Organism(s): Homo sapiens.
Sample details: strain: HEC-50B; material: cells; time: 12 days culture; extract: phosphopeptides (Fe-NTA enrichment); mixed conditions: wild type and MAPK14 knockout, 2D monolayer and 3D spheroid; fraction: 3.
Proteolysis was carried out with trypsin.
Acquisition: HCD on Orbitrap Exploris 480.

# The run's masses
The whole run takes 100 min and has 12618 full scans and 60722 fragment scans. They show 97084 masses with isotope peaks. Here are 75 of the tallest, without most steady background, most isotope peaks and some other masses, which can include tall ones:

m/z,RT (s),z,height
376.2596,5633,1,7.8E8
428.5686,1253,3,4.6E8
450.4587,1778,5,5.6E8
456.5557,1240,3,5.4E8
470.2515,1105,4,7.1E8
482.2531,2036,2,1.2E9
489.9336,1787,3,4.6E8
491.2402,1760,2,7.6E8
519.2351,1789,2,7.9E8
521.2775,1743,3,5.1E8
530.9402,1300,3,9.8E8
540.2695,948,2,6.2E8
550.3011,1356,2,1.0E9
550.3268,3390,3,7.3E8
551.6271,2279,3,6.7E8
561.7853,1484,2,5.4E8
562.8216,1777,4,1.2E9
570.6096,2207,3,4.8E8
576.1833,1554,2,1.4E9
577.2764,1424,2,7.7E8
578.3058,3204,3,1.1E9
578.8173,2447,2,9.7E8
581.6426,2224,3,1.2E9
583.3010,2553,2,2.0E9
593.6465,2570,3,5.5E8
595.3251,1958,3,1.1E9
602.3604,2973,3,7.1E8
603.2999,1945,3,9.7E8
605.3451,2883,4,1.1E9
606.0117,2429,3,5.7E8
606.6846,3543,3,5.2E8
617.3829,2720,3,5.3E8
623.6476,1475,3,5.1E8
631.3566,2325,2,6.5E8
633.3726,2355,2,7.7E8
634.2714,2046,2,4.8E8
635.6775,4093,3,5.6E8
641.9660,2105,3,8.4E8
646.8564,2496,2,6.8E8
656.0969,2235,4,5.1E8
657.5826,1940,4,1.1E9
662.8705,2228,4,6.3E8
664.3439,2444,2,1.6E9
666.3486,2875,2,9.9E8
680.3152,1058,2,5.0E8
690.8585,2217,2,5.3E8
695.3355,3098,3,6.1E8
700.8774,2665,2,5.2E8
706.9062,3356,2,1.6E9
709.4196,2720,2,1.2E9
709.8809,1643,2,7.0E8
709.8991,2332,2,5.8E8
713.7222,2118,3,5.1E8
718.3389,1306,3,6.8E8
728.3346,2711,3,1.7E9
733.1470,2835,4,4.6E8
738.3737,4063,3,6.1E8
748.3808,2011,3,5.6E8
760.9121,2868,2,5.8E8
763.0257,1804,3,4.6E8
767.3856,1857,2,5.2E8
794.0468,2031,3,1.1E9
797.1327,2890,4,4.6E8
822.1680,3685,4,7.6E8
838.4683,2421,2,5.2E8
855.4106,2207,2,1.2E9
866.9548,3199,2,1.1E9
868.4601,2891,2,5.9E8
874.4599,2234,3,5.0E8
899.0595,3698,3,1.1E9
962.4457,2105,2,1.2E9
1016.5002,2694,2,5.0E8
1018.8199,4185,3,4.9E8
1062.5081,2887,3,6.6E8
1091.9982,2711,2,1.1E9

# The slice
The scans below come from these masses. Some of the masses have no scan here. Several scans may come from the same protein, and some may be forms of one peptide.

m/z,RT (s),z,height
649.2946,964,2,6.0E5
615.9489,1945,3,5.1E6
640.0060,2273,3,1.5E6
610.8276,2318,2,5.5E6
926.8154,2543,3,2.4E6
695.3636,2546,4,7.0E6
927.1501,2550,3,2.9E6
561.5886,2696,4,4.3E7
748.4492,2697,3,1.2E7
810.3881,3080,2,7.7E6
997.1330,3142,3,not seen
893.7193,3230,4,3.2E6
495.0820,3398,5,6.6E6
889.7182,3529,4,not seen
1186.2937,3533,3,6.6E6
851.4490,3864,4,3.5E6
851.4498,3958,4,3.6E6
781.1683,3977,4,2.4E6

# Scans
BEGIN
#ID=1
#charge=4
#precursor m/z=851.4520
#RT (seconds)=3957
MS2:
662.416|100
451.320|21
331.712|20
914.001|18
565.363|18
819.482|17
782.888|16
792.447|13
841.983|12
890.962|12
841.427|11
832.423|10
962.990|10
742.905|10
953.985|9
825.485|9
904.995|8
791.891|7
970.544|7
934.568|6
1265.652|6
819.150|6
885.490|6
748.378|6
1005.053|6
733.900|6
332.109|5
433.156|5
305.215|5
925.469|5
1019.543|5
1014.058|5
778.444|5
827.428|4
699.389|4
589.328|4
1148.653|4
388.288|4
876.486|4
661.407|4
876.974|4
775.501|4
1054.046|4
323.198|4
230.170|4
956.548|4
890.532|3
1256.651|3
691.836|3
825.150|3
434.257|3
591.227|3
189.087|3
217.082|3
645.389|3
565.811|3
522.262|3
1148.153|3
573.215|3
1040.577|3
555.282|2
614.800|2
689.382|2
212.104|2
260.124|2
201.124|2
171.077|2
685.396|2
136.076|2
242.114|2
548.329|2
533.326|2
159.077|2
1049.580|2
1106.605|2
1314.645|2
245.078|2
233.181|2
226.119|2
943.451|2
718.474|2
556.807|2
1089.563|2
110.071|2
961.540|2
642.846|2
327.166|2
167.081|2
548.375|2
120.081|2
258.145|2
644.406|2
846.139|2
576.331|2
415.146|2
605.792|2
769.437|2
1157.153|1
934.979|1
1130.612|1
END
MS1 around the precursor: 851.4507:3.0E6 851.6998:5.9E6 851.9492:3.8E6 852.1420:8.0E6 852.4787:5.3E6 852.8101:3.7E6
Shortlist:
  [TMTpro]-EVS[Phospho]SRPSTPGLSVVSGISATSEDIPNK[TMTpro], probability 0.40
  [TMTpro]-EVSS[Phospho]RPSTPGLSVVSGISATSEDIPNK[TMTpro], probability 0.35
  [TMTpro]-EVSSRPST[Phospho]PGLSVVSGISATSEDIPNK[TMTpro], probability 0.10
  [TMTpro]-EVSSRPS[Phospho]TPGLSVVSGISATSEDIPNK[TMTpro], probability 0.05
Source protein: GTPase-activating protein and VPS9 domain-containing protein 1 (GAPVD1, Q14C86)
Fragment matches for the first candidate: 662.416 = y3; 451.320 = y1; 331.712 = y3 2+; 914.001 = b16-H3PO4 2+; 565.363 = y2; 782.888 = b12-H2O 2+; 792.447 = b13-H3PO4 2+; 890.962 = b14 2+; 841.427 = b13 2+; 832.423 = b13-H2O 2+; 962.990 = b16 2+; 742.905 = b12-H3PO4 2+; 953.985 = b16-H2O 2+; 791.891 = b12 2+; 970.544 = b17-H3PO4 2+; 1265.652 = b23-H3PO4 2+; 885.490 = b15-H3PO4 2+; 748.378 = b11 2+; 332.109 = SED internal; 433.156 = TSED internal; 305.215 = intact tag; 925.469 = b15-H2O 2+; 1014.058 = b18-H3PO4 2+; 699.389 = b11-H3PO4 2+; 775.501 = y4; 1054.046 = b18-H2O 2+; 323.198 = y3-NH3 2+; 890.532 = y5; 691.836 = b10 2+; 434.257 = b1; 189.087 = ST internal; 217.082 = SE internal; 645.389 = y3-NH3; 565.811 = b8-H3PO4 2+; 614.800 = b8 2+; 689.382 = b4-H3PO4; 212.104 = PN internal; 260.124 = SAT internal; 201.124 = LS internal; 171.077 = ST-H2O internal; 242.114 = SAT-H2O internal; 533.326 = b2; 159.077 = SA internal; 1049.580 = b19-H3PO4 2+; 1106.605 = y7; 1314.645 = b23 2+; 245.078 = ED internal; 943.451 = b5; 642.846 = b10-H3PO4 2+; 258.145 = GLS internal; 644.406 = y3-H2O; 605.792 = b8-H2O 2+; 1130.612 = b8-H3PO4

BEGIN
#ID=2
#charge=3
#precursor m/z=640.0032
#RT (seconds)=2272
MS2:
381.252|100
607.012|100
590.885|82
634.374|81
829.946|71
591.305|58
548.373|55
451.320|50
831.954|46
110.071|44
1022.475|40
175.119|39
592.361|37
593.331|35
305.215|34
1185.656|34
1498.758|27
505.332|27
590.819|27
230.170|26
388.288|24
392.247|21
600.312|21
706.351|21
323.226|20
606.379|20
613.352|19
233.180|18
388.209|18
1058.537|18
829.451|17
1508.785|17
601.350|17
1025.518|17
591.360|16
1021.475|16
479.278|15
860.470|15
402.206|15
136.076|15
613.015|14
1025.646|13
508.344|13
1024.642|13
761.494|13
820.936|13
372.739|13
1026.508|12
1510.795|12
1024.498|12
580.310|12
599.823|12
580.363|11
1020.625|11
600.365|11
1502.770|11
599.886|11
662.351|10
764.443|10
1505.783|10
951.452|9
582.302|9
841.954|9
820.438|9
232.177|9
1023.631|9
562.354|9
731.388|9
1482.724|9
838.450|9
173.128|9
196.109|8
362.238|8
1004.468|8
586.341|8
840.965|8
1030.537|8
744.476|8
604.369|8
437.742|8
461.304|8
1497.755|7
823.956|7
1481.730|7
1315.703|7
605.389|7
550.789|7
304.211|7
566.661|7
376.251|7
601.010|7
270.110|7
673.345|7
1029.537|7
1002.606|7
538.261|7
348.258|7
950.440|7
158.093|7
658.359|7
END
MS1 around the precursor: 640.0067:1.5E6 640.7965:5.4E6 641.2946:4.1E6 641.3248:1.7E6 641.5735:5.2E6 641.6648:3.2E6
Shortlist:
  [TMTpro]-SLEPEES[Phospho]PGK[TMTpro]R isolated at M+1, probability 0.99
Source protein: PHD finger protein 20 (PHF20, Q9BVI0)
Fragment matches: 381.252 = y4 2+; 607.012 = prec-H3PO4 3+; 634.374 = b3; 175.119 = y1; 593.331 = y8-H3PO4 2+; 305.215 = intact tag; 1185.656 = y8-H3PO4; 505.332 = b2; 392.247 = b1; 606.379 = a3; 1058.537 = b7-H3PO4; 860.470 = b5; 761.494 = y4; 372.739 = y4-NH3 2+; 744.476 = y4-NH3; 304.211 = y2 2+; 158.093 = y1-NH3

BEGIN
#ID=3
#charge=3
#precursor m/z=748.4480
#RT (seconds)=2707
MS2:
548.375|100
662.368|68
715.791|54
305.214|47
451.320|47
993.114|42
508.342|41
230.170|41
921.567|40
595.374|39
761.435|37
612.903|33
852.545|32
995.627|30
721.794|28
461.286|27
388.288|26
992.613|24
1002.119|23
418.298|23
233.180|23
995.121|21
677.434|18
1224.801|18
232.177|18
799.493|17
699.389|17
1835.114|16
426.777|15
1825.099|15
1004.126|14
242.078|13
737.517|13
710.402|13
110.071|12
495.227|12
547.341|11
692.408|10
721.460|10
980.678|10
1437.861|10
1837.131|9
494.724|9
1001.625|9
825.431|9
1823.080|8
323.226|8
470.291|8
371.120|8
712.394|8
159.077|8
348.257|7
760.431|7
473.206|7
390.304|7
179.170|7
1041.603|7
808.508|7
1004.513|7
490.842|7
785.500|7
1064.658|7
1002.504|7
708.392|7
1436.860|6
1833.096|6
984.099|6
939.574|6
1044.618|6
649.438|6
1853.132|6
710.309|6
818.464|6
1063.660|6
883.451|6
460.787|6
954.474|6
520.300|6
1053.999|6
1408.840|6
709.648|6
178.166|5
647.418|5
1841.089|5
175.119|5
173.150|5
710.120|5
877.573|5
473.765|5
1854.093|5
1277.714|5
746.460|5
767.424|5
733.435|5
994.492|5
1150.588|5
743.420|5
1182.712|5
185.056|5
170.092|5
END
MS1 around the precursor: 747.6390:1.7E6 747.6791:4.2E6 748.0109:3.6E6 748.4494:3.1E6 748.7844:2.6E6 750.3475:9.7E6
Shortlist:
  [TMTpro]-K[TMTpro]DS[Phospho]PFK[TMTpro]PK[TMTpro], probability 0.99
Source protein: Retinoblastoma-binding protein 5 (RBBP5, Q15291)
Fragment matches: 548.375 = y2; 715.791 = prec-H3PO4 3+; 305.214 = intact tag; 451.320 = y1; 921.567 = b3-H3PO4; 612.903 = y5 2+; 852.545 = b2; 461.286 = b3-H3PO4 2+; 677.434 = PFK[TMTpro] internal; 1224.801 = y5; 799.493 = b6-H3PO4 2+; 426.777 = b2 2+; 737.517 = b1; 980.678 = y3; 490.842 = y3 2+; 1408.840 = y7-H3PO4; 647.418 = y6-H3PO4 2+

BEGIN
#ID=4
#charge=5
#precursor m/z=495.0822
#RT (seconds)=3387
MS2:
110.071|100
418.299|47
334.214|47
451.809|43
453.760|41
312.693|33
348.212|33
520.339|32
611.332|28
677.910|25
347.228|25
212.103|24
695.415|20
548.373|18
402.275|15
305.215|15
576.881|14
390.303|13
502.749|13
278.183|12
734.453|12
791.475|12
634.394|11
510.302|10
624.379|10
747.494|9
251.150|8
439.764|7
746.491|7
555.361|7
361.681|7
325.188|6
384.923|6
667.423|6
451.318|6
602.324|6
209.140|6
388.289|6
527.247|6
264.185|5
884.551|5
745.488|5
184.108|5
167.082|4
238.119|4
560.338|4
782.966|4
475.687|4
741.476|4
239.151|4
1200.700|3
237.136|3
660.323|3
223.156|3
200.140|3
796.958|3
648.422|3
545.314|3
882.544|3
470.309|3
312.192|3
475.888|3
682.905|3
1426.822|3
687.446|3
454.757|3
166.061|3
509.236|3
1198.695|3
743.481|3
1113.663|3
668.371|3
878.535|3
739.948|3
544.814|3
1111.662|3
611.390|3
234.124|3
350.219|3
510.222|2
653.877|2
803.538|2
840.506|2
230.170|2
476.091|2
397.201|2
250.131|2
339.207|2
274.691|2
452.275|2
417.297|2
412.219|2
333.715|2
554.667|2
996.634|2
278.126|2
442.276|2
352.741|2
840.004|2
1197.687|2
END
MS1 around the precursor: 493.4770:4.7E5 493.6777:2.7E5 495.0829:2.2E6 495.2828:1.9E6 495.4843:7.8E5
Shortlist:
  [TMTpro]-LHS[Phospho]APNLSDLHVVRPK[TMTpro], probability 0.99
Source protein: Serine/threonine-protein kinase ULK1 (ULK1, O75385)
Fragment matches: 110.071 = imm(H); 418.299 = b1; 451.809 = y5 2+; 453.760 = b6-H3PO4 2+; 312.693 = b3-H3PO4 2+; 348.212 = b4-H3PO4 2+; 520.339 = y6 2+; 611.332 = b9-H3PO4 2+; 677.910 = y9 2+; 347.228 = y6 3+; 212.103 = PN internal; 695.415 = b4-H3PO4; 548.373 = y2; 402.275 = y4 2+; 305.215 = intact tag; 576.881 = y7 2+; 390.303 = a1; 502.749 = b6 2+; 278.183 = b2 2+; 734.453 = y10 2+; 791.475 = y11 2+; 634.394 = y8 2+; 510.302 = b7-H3PO4 2+; 624.379 = b3-H3PO4; 251.150 = LH internal; 555.361 = b2; 361.681 = b3 2+; 325.188 = PNL internal; 384.923 = y7 3+; 451.318 = y1; 209.140 = HV-CO internal; 527.247 = PNLSD internal; 184.108 = PN-CO internal; 560.338 = y12 3+; 782.966 = y11-NH3 2+; 237.136 = HV internal; 660.323 = b9 2+; 223.156 = LH-CO internal; 687.446 = y3-NH3; 350.219 = LHV internal; 803.538 = y4; 840.506 = y12 2+ isotope; 397.201 = b4 2+; 274.691 = y2 2+; 452.275 = y9 3+; 412.219 = PNLS internal; 352.741 = y3 2+; 840.004 = y12 2+

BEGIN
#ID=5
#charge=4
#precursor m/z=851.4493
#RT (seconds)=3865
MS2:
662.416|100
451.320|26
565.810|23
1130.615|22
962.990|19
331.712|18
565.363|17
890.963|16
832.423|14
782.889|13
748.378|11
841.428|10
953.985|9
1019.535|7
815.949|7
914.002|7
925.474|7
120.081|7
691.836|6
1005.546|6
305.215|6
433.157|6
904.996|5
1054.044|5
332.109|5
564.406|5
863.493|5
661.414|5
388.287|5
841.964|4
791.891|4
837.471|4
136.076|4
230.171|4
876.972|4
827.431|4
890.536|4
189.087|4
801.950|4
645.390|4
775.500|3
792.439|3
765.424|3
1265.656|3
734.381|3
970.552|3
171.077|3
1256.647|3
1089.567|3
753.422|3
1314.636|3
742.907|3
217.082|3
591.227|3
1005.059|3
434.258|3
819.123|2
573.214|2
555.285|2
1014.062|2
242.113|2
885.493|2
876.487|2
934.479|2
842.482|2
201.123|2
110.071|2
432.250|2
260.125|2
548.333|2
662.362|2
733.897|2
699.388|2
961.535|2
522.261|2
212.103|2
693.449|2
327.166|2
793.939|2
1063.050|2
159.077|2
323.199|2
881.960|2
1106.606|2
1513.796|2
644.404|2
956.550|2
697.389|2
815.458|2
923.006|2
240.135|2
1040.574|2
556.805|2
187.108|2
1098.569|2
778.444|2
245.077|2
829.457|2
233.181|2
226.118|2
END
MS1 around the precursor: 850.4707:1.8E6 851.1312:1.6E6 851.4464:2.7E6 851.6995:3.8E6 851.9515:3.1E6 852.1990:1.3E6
Shortlist:
  [TMTpro]-EVSSRPST[Phospho]PGLSVVSGISATSEDIPNK[TMTpro], probability 0.60
  [TMTpro]-EVSSRPS[Phospho]TPGLSVVSGISATSEDIPNK[TMTpro], probability 0.40
Source protein: GTPase-activating protein and VPS9 domain-containing protein 1 (GAPVD1, Q14C86)
Fragment matches for the first candidate: 662.416 = y3; 451.320 = y1; 565.810 = b8-H3PO4 2+; 1130.615 = b8-H3PO4; 962.990 = b16 2+; 331.712 = y3 2+; 565.363 = y2; 890.963 = b14 2+; 832.423 = b13-H2O 2+; 782.889 = b12-H2O 2+; 748.378 = b11 2+; 841.428 = b13 2+; 953.985 = b16-H2O 2+; 1019.535 = b17 2+; 914.002 = b16-H3PO4 2+; 925.474 = b15-H2O 2+; 691.836 = b10 2+; 305.215 = intact tag; 433.157 = TSED internal; 1054.044 = b18-H2O 2+; 332.109 = SED internal; 863.493 = b5; 791.891 = b12 2+; 890.536 = y5; 189.087 = TS internal; 645.390 = y3-NH3; 775.500 = y4; 792.439 = b13-H3PO4 2+; 1265.656 = b23-H3PO4 2+; 970.552 = b17-H3PO4 2+; 171.077 = TS-H2O internal; 1089.567 = y7-NH3; 1314.636 = b23 2+; 742.907 = b12-H3PO4 2+; 217.082 = SE internal; 434.258 = b1; 1014.062 = b18-H3PO4 2+; 242.113 = SAT-H2O internal; 885.493 = b15-H3PO4 2+; 934.479 = b15 2+; 201.123 = LS internal; 432.250 = b5 2+; 260.125 = SAT internal; 548.333 = y2-NH3; 699.388 = b11-H3PO4 2+; 212.103 = PN internal; 1063.050 = b18 2+; 159.077 = SA internal; 323.199 = y3-NH3 2+; 881.960 = b14-H2O 2+; 1106.606 = y7; 644.404 = y3-H2O; 187.108 = VS internal; 1098.569 = b19 2+; 245.077 = ED internal

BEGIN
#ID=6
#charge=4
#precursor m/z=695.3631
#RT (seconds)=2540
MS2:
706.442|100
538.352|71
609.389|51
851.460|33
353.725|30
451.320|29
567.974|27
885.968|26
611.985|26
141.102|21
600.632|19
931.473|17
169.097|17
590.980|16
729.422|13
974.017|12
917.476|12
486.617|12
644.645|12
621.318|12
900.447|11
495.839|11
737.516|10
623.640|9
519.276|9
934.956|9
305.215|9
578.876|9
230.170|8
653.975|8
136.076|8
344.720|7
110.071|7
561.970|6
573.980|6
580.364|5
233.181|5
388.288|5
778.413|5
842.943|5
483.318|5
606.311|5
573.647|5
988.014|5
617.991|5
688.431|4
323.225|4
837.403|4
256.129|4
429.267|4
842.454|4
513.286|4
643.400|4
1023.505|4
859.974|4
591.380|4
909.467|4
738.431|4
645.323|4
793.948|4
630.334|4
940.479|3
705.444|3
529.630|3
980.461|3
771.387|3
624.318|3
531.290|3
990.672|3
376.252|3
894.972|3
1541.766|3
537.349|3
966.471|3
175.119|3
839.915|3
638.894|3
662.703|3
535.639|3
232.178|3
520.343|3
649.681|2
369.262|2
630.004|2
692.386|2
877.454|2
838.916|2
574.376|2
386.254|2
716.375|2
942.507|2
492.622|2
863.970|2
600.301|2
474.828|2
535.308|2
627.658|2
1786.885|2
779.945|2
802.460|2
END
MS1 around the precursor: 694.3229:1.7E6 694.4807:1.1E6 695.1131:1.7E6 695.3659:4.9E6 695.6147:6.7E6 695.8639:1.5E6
Shortlist:
  [TMTpro]-K[TMTpro]PRPS[Phospho]EGDEDC[Carbamidomethyl]LPASK[TMTpro], probability 0.99
Source protein: Ribonuclease P protein subunit p30 (RPP30, P78346)
Fragment matches: 706.442 = y4; 538.352 = y2; 609.389 = y3; 851.460 = b10-H3PO4 2+; 353.725 = y4 2+; 451.320 = y1; 141.102 = PA-CO internal; 600.632 = b10 3+; 931.473 = b11-H3PO4 2+; 169.097 = PA internal; 729.422 = b8-H3PO4 2+; 900.447 = b10 2+; 495.839 = b3 2+; 737.516 = b1; 519.276 = b8 3+; 305.215 = intact tag; 578.876 = b5-H3PO4 2+; 653.975 = b11 3+; 344.720 = y4-H2O 2+; 778.413 = b8 2+; 988.014 = b12-H3PO4 2+; 688.431 = y4-H2O; 256.129 = PAS internal; 643.400 = b6-H3PO4 2+; 591.380 = y3-H2O; 793.948 = b9-H3PO4 2+; 980.461 = b11 2+; 990.672 = b3; 520.343 = y2-H2O; 369.262 = b1 2+; 692.386 = b6 2+

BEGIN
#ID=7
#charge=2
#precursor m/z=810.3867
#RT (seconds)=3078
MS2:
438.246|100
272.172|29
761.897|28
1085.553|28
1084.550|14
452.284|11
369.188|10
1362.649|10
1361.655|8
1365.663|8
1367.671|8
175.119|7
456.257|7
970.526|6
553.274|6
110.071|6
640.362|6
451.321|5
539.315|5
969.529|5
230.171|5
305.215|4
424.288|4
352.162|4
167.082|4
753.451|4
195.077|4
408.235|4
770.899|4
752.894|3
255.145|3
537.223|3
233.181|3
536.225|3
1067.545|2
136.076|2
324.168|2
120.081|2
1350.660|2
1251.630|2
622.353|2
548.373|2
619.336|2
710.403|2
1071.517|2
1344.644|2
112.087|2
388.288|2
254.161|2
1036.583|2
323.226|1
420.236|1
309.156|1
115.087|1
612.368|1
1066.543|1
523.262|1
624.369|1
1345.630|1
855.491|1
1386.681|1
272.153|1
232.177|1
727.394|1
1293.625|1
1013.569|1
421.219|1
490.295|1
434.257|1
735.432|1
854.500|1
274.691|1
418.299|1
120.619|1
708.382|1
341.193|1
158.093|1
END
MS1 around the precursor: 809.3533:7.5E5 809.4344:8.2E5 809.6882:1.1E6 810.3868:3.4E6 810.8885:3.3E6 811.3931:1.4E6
Shortlist:
  [TMTpro]-FSTLTDDPS[Phospho]PR, probability 0.99
Source protein: GTPase-activating protein and VPS9 domain-containing protein 1 (GAPVD1, Q14C86)
Fragment matches: 438.246 = y4-H3PO4; 272.172 = y2; 1084.550 = b7; 452.284 = b1; 175.119 = y1; 553.274 = y5-H3PO4; 640.362 = b3; 539.315 = b2; 969.529 = b6; 305.215 = intact tag; 424.288 = a1; 753.451 = b4; 255.145 = y2-NH3; 536.225 = y4; 120.081 = imm(F); 622.353 = b3-H2O; 112.087 = imm(R-NH3); 254.161 = y2-H2O; 612.368 = a3; 1066.543 = b7-H2O; 735.432 = b4-H2O; 854.500 = b5; 341.193 = y3-H3PO4; 158.093 = y1-NH3

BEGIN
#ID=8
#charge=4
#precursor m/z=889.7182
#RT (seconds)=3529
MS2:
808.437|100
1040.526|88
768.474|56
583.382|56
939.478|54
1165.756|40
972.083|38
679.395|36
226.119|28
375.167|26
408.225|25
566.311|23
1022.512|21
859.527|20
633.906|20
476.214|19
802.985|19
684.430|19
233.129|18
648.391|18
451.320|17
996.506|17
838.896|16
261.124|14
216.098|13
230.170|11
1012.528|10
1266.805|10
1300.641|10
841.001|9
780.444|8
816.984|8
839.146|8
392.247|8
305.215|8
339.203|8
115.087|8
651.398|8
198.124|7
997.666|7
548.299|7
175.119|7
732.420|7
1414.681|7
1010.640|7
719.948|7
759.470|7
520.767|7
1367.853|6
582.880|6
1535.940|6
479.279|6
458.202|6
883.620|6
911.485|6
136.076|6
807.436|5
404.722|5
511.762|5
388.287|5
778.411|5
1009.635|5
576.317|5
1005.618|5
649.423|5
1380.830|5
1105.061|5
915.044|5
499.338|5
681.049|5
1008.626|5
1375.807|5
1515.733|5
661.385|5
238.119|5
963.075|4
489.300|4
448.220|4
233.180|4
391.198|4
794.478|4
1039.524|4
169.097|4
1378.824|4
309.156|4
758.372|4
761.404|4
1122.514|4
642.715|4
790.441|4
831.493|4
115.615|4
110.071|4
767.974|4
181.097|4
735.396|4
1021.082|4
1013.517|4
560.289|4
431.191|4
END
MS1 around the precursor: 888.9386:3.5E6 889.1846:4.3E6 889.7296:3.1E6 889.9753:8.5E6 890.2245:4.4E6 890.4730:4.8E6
Shortlist:
  [TMTpro]-SSSLEMTPYNTPQLS[Phospho]PATTPANK[TMTpro]K[TMTpro], probability 0.99
Source protein: GTPase-activating protein and VPS9 domain-containing protein 1 (GAPVD1, Q14C86)
Fragment matches: 808.437 = b5; 1040.526 = b7; 768.474 = y9 2+; 583.382 = y5 2+; 939.478 = b6; 1165.756 = y5; 972.083 = y13-H3PO4 2+; 679.395 = b4; 226.119 = PQ internal; 375.167 = PYN internal; 566.311 = b3; 1022.512 = b7-H2O; 859.527 = y11-H3PO4 2+; 633.906 = y6 2+; 476.214 = TPYN internal; 802.985 = y10-H3PO4 2+; 684.430 = y7 2+; 233.129 = PY-CO internal; 451.320 = y1; 261.124 = PY internal; 216.098 = NT internal; 1012.528 = a7; 1266.805 = y6; 1300.641 = b9; 780.444 = a5; 392.247 = b1; 305.215 = intact tag; 339.203 = PQL internal; 651.398 = a4; 198.124 = PQ-CO internal; 997.666 = y3; 548.299 = b3-H2O; 1414.681 = b10; 719.948 = y8 2+; 759.470 = y9-H2O 2+; 1367.853 = y7; 1535.940 = y9; 479.279 = b2; 883.620 = y2; 911.485 = a6; 136.076 = imm(Y); 499.338 = y3 2+; 681.049 = y13 3+; 1515.733 = b11; 661.385 = b4-H2O; 169.097 = PA internal

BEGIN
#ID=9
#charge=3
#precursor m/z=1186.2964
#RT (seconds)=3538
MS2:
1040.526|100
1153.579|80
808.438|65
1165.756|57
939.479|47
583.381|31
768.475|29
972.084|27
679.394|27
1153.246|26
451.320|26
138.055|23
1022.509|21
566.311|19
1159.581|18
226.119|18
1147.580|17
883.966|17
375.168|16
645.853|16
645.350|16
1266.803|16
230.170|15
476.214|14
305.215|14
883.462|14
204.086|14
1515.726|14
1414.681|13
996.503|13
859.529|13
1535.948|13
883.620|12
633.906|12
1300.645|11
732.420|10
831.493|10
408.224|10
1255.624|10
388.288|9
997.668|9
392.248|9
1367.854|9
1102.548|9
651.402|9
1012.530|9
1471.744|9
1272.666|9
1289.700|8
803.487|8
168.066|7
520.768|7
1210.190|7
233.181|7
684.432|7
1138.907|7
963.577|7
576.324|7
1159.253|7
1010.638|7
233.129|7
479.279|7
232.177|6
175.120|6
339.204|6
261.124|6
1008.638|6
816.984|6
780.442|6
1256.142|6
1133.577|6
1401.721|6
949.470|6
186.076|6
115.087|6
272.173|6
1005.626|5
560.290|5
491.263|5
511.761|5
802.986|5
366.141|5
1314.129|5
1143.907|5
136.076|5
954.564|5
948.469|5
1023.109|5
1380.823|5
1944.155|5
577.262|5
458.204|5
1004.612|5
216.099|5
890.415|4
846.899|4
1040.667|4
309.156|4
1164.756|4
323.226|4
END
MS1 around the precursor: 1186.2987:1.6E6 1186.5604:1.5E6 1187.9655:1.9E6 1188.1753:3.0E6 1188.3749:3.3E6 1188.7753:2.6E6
Shortlist:
  [TMTpro]-SSSLEMTPYNTPQLS[Phospho]PATTPANK[TMTpro]K[TMTpro] isolated at M+1, probability 0.98
Source protein: GTPase-activating protein and VPS9 domain-containing protein 1 (GAPVD1, Q14C86)
Fragment matches: 1040.526 = b7; 808.438 = b5; 1165.756 = y5; 939.479 = b6; 583.381 = y5 2+; 768.475 = y9 2+; 972.084 = y13-H3PO4 2+; 679.394 = b4; 451.320 = y1; 1022.509 = b7-H2O; 566.311 = b3; 226.119 = PQ internal; 375.168 = PYN internal; 1266.803 = y6; 476.214 = TPYN internal; 305.215 = intact tag; 1515.726 = b11; 1414.681 = b10; 859.529 = y11-H3PO4 2+; 1535.948 = y9; 883.620 = y2; 633.906 = y6 2+; 1300.645 = b9; 997.668 = y3; 392.248 = b1; 1367.854 = y7; 651.402 = a4; 1012.530 = a7; 803.487 = y10-H3PO4 2+ isotope; 684.432 = y7 2+; 233.129 = PY-CO internal; 479.279 = b2; 339.204 = PQL internal; 261.124 = PY internal; 780.442 = a5; 802.986 = y10-H3PO4 2+; 136.076 = imm(Y); 216.099 = NT internal

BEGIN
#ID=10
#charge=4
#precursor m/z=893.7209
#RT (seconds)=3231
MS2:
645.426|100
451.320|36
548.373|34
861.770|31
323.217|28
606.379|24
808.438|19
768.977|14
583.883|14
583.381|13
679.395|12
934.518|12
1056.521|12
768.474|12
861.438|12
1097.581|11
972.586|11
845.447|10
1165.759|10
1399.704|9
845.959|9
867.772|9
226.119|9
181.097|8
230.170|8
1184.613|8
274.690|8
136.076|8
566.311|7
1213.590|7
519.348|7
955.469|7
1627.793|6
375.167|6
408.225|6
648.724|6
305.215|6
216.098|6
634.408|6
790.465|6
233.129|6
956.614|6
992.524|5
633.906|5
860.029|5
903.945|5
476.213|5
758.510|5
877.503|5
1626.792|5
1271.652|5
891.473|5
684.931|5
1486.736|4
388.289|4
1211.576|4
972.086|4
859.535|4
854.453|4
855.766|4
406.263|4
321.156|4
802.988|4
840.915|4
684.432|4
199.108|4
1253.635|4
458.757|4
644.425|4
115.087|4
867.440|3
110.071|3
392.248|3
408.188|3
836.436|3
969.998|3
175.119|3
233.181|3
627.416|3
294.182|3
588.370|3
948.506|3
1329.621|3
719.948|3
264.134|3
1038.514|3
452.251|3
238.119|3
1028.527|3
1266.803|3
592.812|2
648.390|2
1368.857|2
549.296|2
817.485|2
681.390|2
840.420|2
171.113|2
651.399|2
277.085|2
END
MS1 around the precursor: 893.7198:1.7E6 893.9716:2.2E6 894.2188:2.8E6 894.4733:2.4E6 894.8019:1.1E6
Compared with scan 8, this peptide measures about 16.01 Da heavier. Shared peaks include scan 8's y1, y5, y5 2+, y6, y6 2+, y7 2+, y8 2+ and y9 2+. Shifted by that mass: scan 8's b6 to 955.469, b7 to 1056.521.
Shortlist:
  [TMTpro]-SSSLEM[Oxidation]TPYNTPQLS[Phospho]PATTPANK[TMTpro]K[TMTpro], probability 0.99
Source protein: GTPase-activating protein and VPS9 domain-containing protein 1 (GAPVD1, Q14C86)
Fragment matches: 451.320 = y1; 808.438 = b5; 768.977 = y9 2+ isotope; 583.883 = y5 2+ isotope; 583.381 = y5 2+; 679.395 = b4; 1056.521 = b7; 768.474 = y9 2+; 1165.759 = y5; 136.076 = imm(Y); 566.311 = b3; 955.469 = b6; 375.167 = PYN internal; 305.215 = intact tag; 634.408 = y6 2+ isotope; 992.524 = b7-CH4SO; 633.906 = y6 2+; 476.213 = TPYN internal; 891.473 = b6-CH4SO; 684.931 = y7 2+ isotope; 972.086 = y13-H3PO4 2+; 859.535 = y11-H3PO4 2+; 802.988 = y10-H3PO4 2+; 684.432 = y7 2+; 392.248 = b1; 719.948 = y8 2+; 1038.514 = b7-H2O; 1028.527 = a7; 1266.803 = y6; 651.399 = a4

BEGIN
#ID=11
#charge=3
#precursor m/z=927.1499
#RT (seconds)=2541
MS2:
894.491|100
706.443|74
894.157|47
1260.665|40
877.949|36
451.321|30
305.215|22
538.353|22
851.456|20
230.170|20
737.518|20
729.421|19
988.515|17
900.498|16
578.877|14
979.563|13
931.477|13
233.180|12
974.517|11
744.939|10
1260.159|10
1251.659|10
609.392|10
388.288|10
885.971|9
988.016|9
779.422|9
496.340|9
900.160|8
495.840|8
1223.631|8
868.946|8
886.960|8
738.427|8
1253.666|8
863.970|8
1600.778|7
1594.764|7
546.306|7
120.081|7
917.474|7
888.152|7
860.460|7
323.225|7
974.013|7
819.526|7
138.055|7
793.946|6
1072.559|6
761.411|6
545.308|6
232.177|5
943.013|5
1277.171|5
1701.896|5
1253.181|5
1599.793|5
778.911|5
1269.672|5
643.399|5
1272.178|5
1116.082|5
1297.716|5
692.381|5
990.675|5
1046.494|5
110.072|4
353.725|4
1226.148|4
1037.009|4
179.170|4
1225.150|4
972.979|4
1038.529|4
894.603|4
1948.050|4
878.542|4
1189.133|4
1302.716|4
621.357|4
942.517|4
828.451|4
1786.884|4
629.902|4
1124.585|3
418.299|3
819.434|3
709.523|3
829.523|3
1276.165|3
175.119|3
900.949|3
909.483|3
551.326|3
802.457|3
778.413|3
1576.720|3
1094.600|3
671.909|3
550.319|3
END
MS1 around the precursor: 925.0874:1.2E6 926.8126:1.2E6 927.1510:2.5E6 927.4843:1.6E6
Shortlist:
  [TMTpro]-K[TMTpro]PRPS[Phospho]EGDEDC[Carbamidomethyl]LPASK[TMTpro] isolated at M+1, probability 0.99
Source protein: Ribonuclease P protein subunit p30 (RPP30, P78346)
Fragment matches: 894.491 = prec-H3PO4 3+ isotope; 706.443 = y4; 894.157 = prec-H3PO4 3+; 451.321 = y1; 305.215 = intact tag; 538.353 = y2; 851.456 = b10-H3PO4 2+; 737.518 = b1; 729.421 = b8-H3PO4 2+; 988.515 = b12-H3PO4 2+ isotope; 578.877 = b5-H3PO4 2+; 979.563 = y6; 931.477 = b11-H3PO4 2+; 609.392 = y3; 988.016 = b12-H3PO4 2+; 496.340 = b3 2+ isotope; 495.840 = b3 2+; 1223.631 = y8; 819.526 = y5; 793.946 = b9-H3PO4 2+; 1701.896 = b10-H3PO4; 778.911 = b8 2+ isotope; 643.399 = b6-H3PO4 2+; 692.381 = b6 2+; 990.675 = b3; 353.725 = y4 2+; 1037.009 = b12 2+; 709.523 = a1; 778.413 = b8 2+; 671.909 = b7-H3PO4 2+

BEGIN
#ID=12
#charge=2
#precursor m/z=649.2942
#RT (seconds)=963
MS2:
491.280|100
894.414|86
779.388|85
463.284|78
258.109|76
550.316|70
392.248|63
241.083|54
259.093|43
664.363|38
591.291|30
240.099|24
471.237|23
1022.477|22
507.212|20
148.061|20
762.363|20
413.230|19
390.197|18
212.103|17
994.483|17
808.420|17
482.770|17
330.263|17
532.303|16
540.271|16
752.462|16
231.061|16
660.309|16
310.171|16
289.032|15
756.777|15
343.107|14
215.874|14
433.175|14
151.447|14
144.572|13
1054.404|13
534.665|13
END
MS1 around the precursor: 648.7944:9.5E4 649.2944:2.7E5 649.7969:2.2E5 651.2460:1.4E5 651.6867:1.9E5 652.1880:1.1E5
Shortlist:
  [TMTpro]-SASNDDQQE, probability 0.99
Source protein: Small glutamine-rich tetratricopeptide repeat-containing protein alpha (SGTA, O43765)
Fragment matches: 894.414 = b6; 779.388 = b5; 463.284 = b2; 258.109 = y2-H2O; 550.316 = b3; 392.248 = b1; 259.093 = y2-NH3; 664.363 = b4; 1022.477 = b7; 148.061 = y1; 762.363 = b5-NH3; 994.483 = a7; 532.303 = b3-H2O; 231.061 = DD internal

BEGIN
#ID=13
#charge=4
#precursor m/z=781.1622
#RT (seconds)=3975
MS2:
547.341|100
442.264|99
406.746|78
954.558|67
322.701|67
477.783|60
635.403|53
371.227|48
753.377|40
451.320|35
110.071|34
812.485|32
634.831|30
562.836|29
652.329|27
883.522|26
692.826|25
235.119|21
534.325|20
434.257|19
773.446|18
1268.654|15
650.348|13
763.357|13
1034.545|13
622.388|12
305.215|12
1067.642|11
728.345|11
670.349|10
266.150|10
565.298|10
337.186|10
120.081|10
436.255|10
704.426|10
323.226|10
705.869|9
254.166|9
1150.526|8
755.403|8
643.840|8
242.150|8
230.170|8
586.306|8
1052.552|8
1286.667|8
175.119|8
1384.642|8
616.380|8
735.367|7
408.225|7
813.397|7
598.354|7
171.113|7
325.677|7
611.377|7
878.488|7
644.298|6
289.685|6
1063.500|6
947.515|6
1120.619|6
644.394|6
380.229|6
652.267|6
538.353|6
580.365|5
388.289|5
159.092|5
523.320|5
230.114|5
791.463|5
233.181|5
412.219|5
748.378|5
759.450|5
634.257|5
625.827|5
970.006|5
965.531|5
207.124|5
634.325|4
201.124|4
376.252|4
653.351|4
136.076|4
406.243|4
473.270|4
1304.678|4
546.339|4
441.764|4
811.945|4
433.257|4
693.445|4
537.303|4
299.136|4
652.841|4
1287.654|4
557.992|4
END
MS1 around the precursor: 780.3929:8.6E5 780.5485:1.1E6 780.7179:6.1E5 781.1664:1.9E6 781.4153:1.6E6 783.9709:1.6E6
Shortlist:
  [TMTpro]-ELPPAAAIGATSLVAAPHSSSSS[Phospho]PSK[TMTpro], probability 0.75
  [TMTpro]-ELPPAAAIGATSLVAAPHSSSS[Phospho]SPSK[TMTpro], probability 0.10
Source protein: GTPase-activating protein and VPS9 domain-containing protein 1 (GAPVD1, Q14C86)
Fragment matches for the first candidate: 547.341 = b2; 954.558 = b7; 635.403 = y3; 371.227 = SLVA internal; 451.320 = y1; 110.071 = imm(H); 812.485 = b5; 883.522 = b6; 692.826 = y10 2+; 434.257 = b1; 305.215 = intact tag; 1067.642 = b8; 728.345 = y11 2+; 266.150 = PPA internal; 337.186 = PPAA internal; 704.426 = y4-H3PO4; 1150.526 = y8; 643.840 = y10-H3PO4 2+; 242.150 = AIG internal; 1052.552 = y8-H3PO4; 1286.667 = y10-H3PO4; 1384.642 = y10; 408.225 = PPAAA internal; 813.397 = y13 2+; 878.488 = y6-H3PO4; 644.298 = y9 2+; 1063.500 = y7; 644.394 = b3; 538.353 = y2; 230.114 = GAT internal; 791.463 = y5-H3PO4; 965.531 = y7-H3PO4

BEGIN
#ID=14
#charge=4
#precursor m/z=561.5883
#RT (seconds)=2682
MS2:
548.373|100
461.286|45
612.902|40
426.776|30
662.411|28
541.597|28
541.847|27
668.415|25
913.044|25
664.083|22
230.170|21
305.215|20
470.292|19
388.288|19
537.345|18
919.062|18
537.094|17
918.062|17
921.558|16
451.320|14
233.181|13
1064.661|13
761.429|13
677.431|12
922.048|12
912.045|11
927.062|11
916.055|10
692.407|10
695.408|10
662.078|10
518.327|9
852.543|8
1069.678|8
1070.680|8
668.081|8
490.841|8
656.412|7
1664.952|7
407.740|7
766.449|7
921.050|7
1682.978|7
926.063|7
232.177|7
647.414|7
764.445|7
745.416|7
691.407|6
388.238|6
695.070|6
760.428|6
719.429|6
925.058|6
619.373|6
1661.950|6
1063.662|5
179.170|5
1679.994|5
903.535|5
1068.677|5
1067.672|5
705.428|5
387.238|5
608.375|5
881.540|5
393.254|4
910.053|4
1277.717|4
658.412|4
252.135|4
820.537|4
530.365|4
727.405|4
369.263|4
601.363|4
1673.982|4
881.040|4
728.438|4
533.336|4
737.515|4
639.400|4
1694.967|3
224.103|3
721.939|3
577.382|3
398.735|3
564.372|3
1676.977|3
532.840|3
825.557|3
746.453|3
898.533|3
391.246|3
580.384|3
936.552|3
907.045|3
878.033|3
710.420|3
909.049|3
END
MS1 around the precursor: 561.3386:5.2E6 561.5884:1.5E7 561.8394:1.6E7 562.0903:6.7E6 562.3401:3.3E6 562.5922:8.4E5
Same neutral mass as scan 3, at another charge and at about the same time. The peaks in common include that scan's b1, b2, b2 2+, y1, y2, y3 2+ and y5 2+.
Shortlist:
  [TMTpro]-K[TMTpro]DS[Phospho]PFK[TMTpro]PK[TMTpro], probability 0.99
Source protein: Retinoblastoma-binding protein 5 (RBBP5, Q15291)
Fragment matches: 548.373 = y2; 461.286 = b3-H3PO4 2+; 612.902 = y5 2+; 426.776 = b2 2+; 305.215 = intact tag; 537.345 = prec-H3PO4 4+ isotope; 537.094 = prec-H3PO4 4+; 921.558 = b3-H3PO4; 451.320 = y1; 677.431 = PFK[TMTpro] internal; 852.543 = b2; 490.841 = y3 2+; 647.414 = y6-H3PO4 2+; 530.365 = y2-H2O; 369.263 = b1 2+; 737.515 = b1; 564.372 = y4 2+

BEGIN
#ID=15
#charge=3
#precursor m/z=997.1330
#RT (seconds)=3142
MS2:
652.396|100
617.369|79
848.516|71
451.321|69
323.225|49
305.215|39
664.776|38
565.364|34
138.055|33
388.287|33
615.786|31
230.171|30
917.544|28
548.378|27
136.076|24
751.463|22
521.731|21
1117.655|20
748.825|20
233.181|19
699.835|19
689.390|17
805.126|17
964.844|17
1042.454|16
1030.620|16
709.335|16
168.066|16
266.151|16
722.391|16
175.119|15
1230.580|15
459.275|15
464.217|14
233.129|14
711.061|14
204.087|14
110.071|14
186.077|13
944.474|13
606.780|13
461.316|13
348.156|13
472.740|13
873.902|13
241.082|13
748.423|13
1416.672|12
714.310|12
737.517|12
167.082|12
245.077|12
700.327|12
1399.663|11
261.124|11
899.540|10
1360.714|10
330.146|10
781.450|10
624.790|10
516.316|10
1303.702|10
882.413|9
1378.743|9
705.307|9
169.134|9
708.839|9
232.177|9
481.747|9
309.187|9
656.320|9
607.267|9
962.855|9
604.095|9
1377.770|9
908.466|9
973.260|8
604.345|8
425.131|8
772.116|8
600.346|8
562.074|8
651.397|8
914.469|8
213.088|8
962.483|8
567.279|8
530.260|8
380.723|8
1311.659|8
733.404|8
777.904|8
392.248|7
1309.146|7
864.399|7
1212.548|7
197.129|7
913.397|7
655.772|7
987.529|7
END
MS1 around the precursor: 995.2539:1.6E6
Shortlist:
  [TMTpro]-RSS[Phospho]PDDGNDVSPYSLS[Phospho]PVSNK[TMTpro], probability 0.85
  [TMTpro]-RS[Phospho]SPDDGNDVSPYSLS[Phospho]PVSNK[TMTpro], probability 0.15
Source protein: Fizzy-related protein homolog (FZR1, Q9UM11)
Fragment matches for the first candidate: 652.396 = y3; 617.369 = b3-H3PO4; 848.516 = y5; 451.321 = y1; 305.215 = intact tag; 664.776 = b9 2+; 565.364 = y2; 615.786 = b9-H3PO4 2+; 917.544 = y6-H3PO4; 136.076 = imm(Y); 751.463 = y4; 521.731 = b6 2+; 1117.655 = y8-H3PO4; 748.825 = b11-H2O 2+; 689.390 = y10-H3PO4 2+; 1042.454 = b6; 1030.620 = y7-H3PO4; 709.335 = b11-H3PO4 2+ isotope; 1230.580 = b9-H3PO4; 459.275 = y6-H3PO4 2+; 464.217 = b5 2+; 233.129 = PY-CO internal; 944.474 = b6-H3PO4; 461.316 = b1; 348.156 = SPY internal; 472.740 = b6-H3PO4 2+; 1416.672 = b11-H3PO4; 714.310 = b10 2+; 261.124 = PY internal; 330.146 = SPY-H2O internal; 882.413 = b14-H3PO4 2+; 705.307 = b10-H2O 2+; 169.134 = PV-CO internal; 708.839 = b11-H3PO4 2+; 309.187 = b3-H3PO4 2+; 607.267 = b8 2+; 1377.770 = y10-H3PO4; 213.088 = PD internal; 197.129 = PV internal; 655.772 = b9-H2O 2+

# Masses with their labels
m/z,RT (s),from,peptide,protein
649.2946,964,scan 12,[TMTpro]-SASNDDQQE,SGTA
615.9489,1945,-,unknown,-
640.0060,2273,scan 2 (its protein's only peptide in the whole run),[TMTpro]-SLEPEES[Phospho]PGK[TMTpro]R isolated at M+1,PHF20 (rests on one peptide)
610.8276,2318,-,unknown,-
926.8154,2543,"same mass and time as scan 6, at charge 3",[TMTpro]-K[TMTpro]PRPS[Phospho]EGDEDC[Carbamidomethyl]LPASK[TMTpro],RPP30
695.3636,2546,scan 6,[TMTpro]-K[TMTpro]PRPS[Phospho]EGDEDC[Carbamidomethyl]LPASK[TMTpro],RPP30
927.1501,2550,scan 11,[TMTpro]-K[TMTpro]PRPS[Phospho]EGDEDC[Carbamidomethyl]LPASK[TMTpro] isolated at M+1,RPP30
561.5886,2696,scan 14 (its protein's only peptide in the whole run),[TMTpro]-K[TMTpro]DS[Phospho]PFK[TMTpro]PK[TMTpro],RBBP5 (rests on one peptide)
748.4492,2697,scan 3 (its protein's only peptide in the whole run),[TMTpro]-K[TMTpro]DS[Phospho]PFK[TMTpro]PK[TMTpro],RBBP5 (rests on one peptide)
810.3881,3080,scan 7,[TMTpro]-FSTLTDDPS[Phospho]PR,GAPVD1
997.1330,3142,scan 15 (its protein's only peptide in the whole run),[TMTpro]-RSS[Phospho]PDDGNDVSPYSLS[Phospho]PVSNK[TMTpro] (site uncertain),FZR1 (rests on one peptide)
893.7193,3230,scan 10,[TMTpro]-SSSLEM[Oxidation]TPYNTPQLS[Phospho]PATTPANK[TMTpro]K[TMTpro],GAPVD1
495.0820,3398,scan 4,[TMTpro]-LHS[Phospho]APNLSDLHVVRPK[TMTpro],ULK1
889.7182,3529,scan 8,[TMTpro]-SSSLEMTPYNTPQLS[Phospho]PATTPANK[TMTpro]K[TMTpro],GAPVD1
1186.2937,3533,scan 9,[TMTpro]-SSSLEMTPYNTPQLS[Phospho]PATTPANK[TMTpro]K[TMTpro] isolated at M+1,GAPVD1
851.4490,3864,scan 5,[TMTpro]-EVSSRPST[Phospho]PGLSVVSGISATSEDIPNK[TMTpro] (site uncertain),GAPVD1
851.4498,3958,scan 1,[TMTpro]-EVS[Phospho]SRPSTPGLSVVSGISATSEDIPNK[TMTpro] (site uncertain),GAPVD1
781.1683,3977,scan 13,[TMTpro]-ELPPAAAIGATSLVAAPHSSSSS[Phospho]PSK[TMTpro] (site uncertain),GAPVD1

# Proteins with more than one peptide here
- Scans 1, 5, 7, 8, 9, 10 and 13: 4 peptides of GTPase-activating protein and VPS9 domain-containing protein 1 (GAPVD1, Q14C86). These scans cover residues 452-475, 755-781, 928-953 and 1011-1021 of its 1478 residues.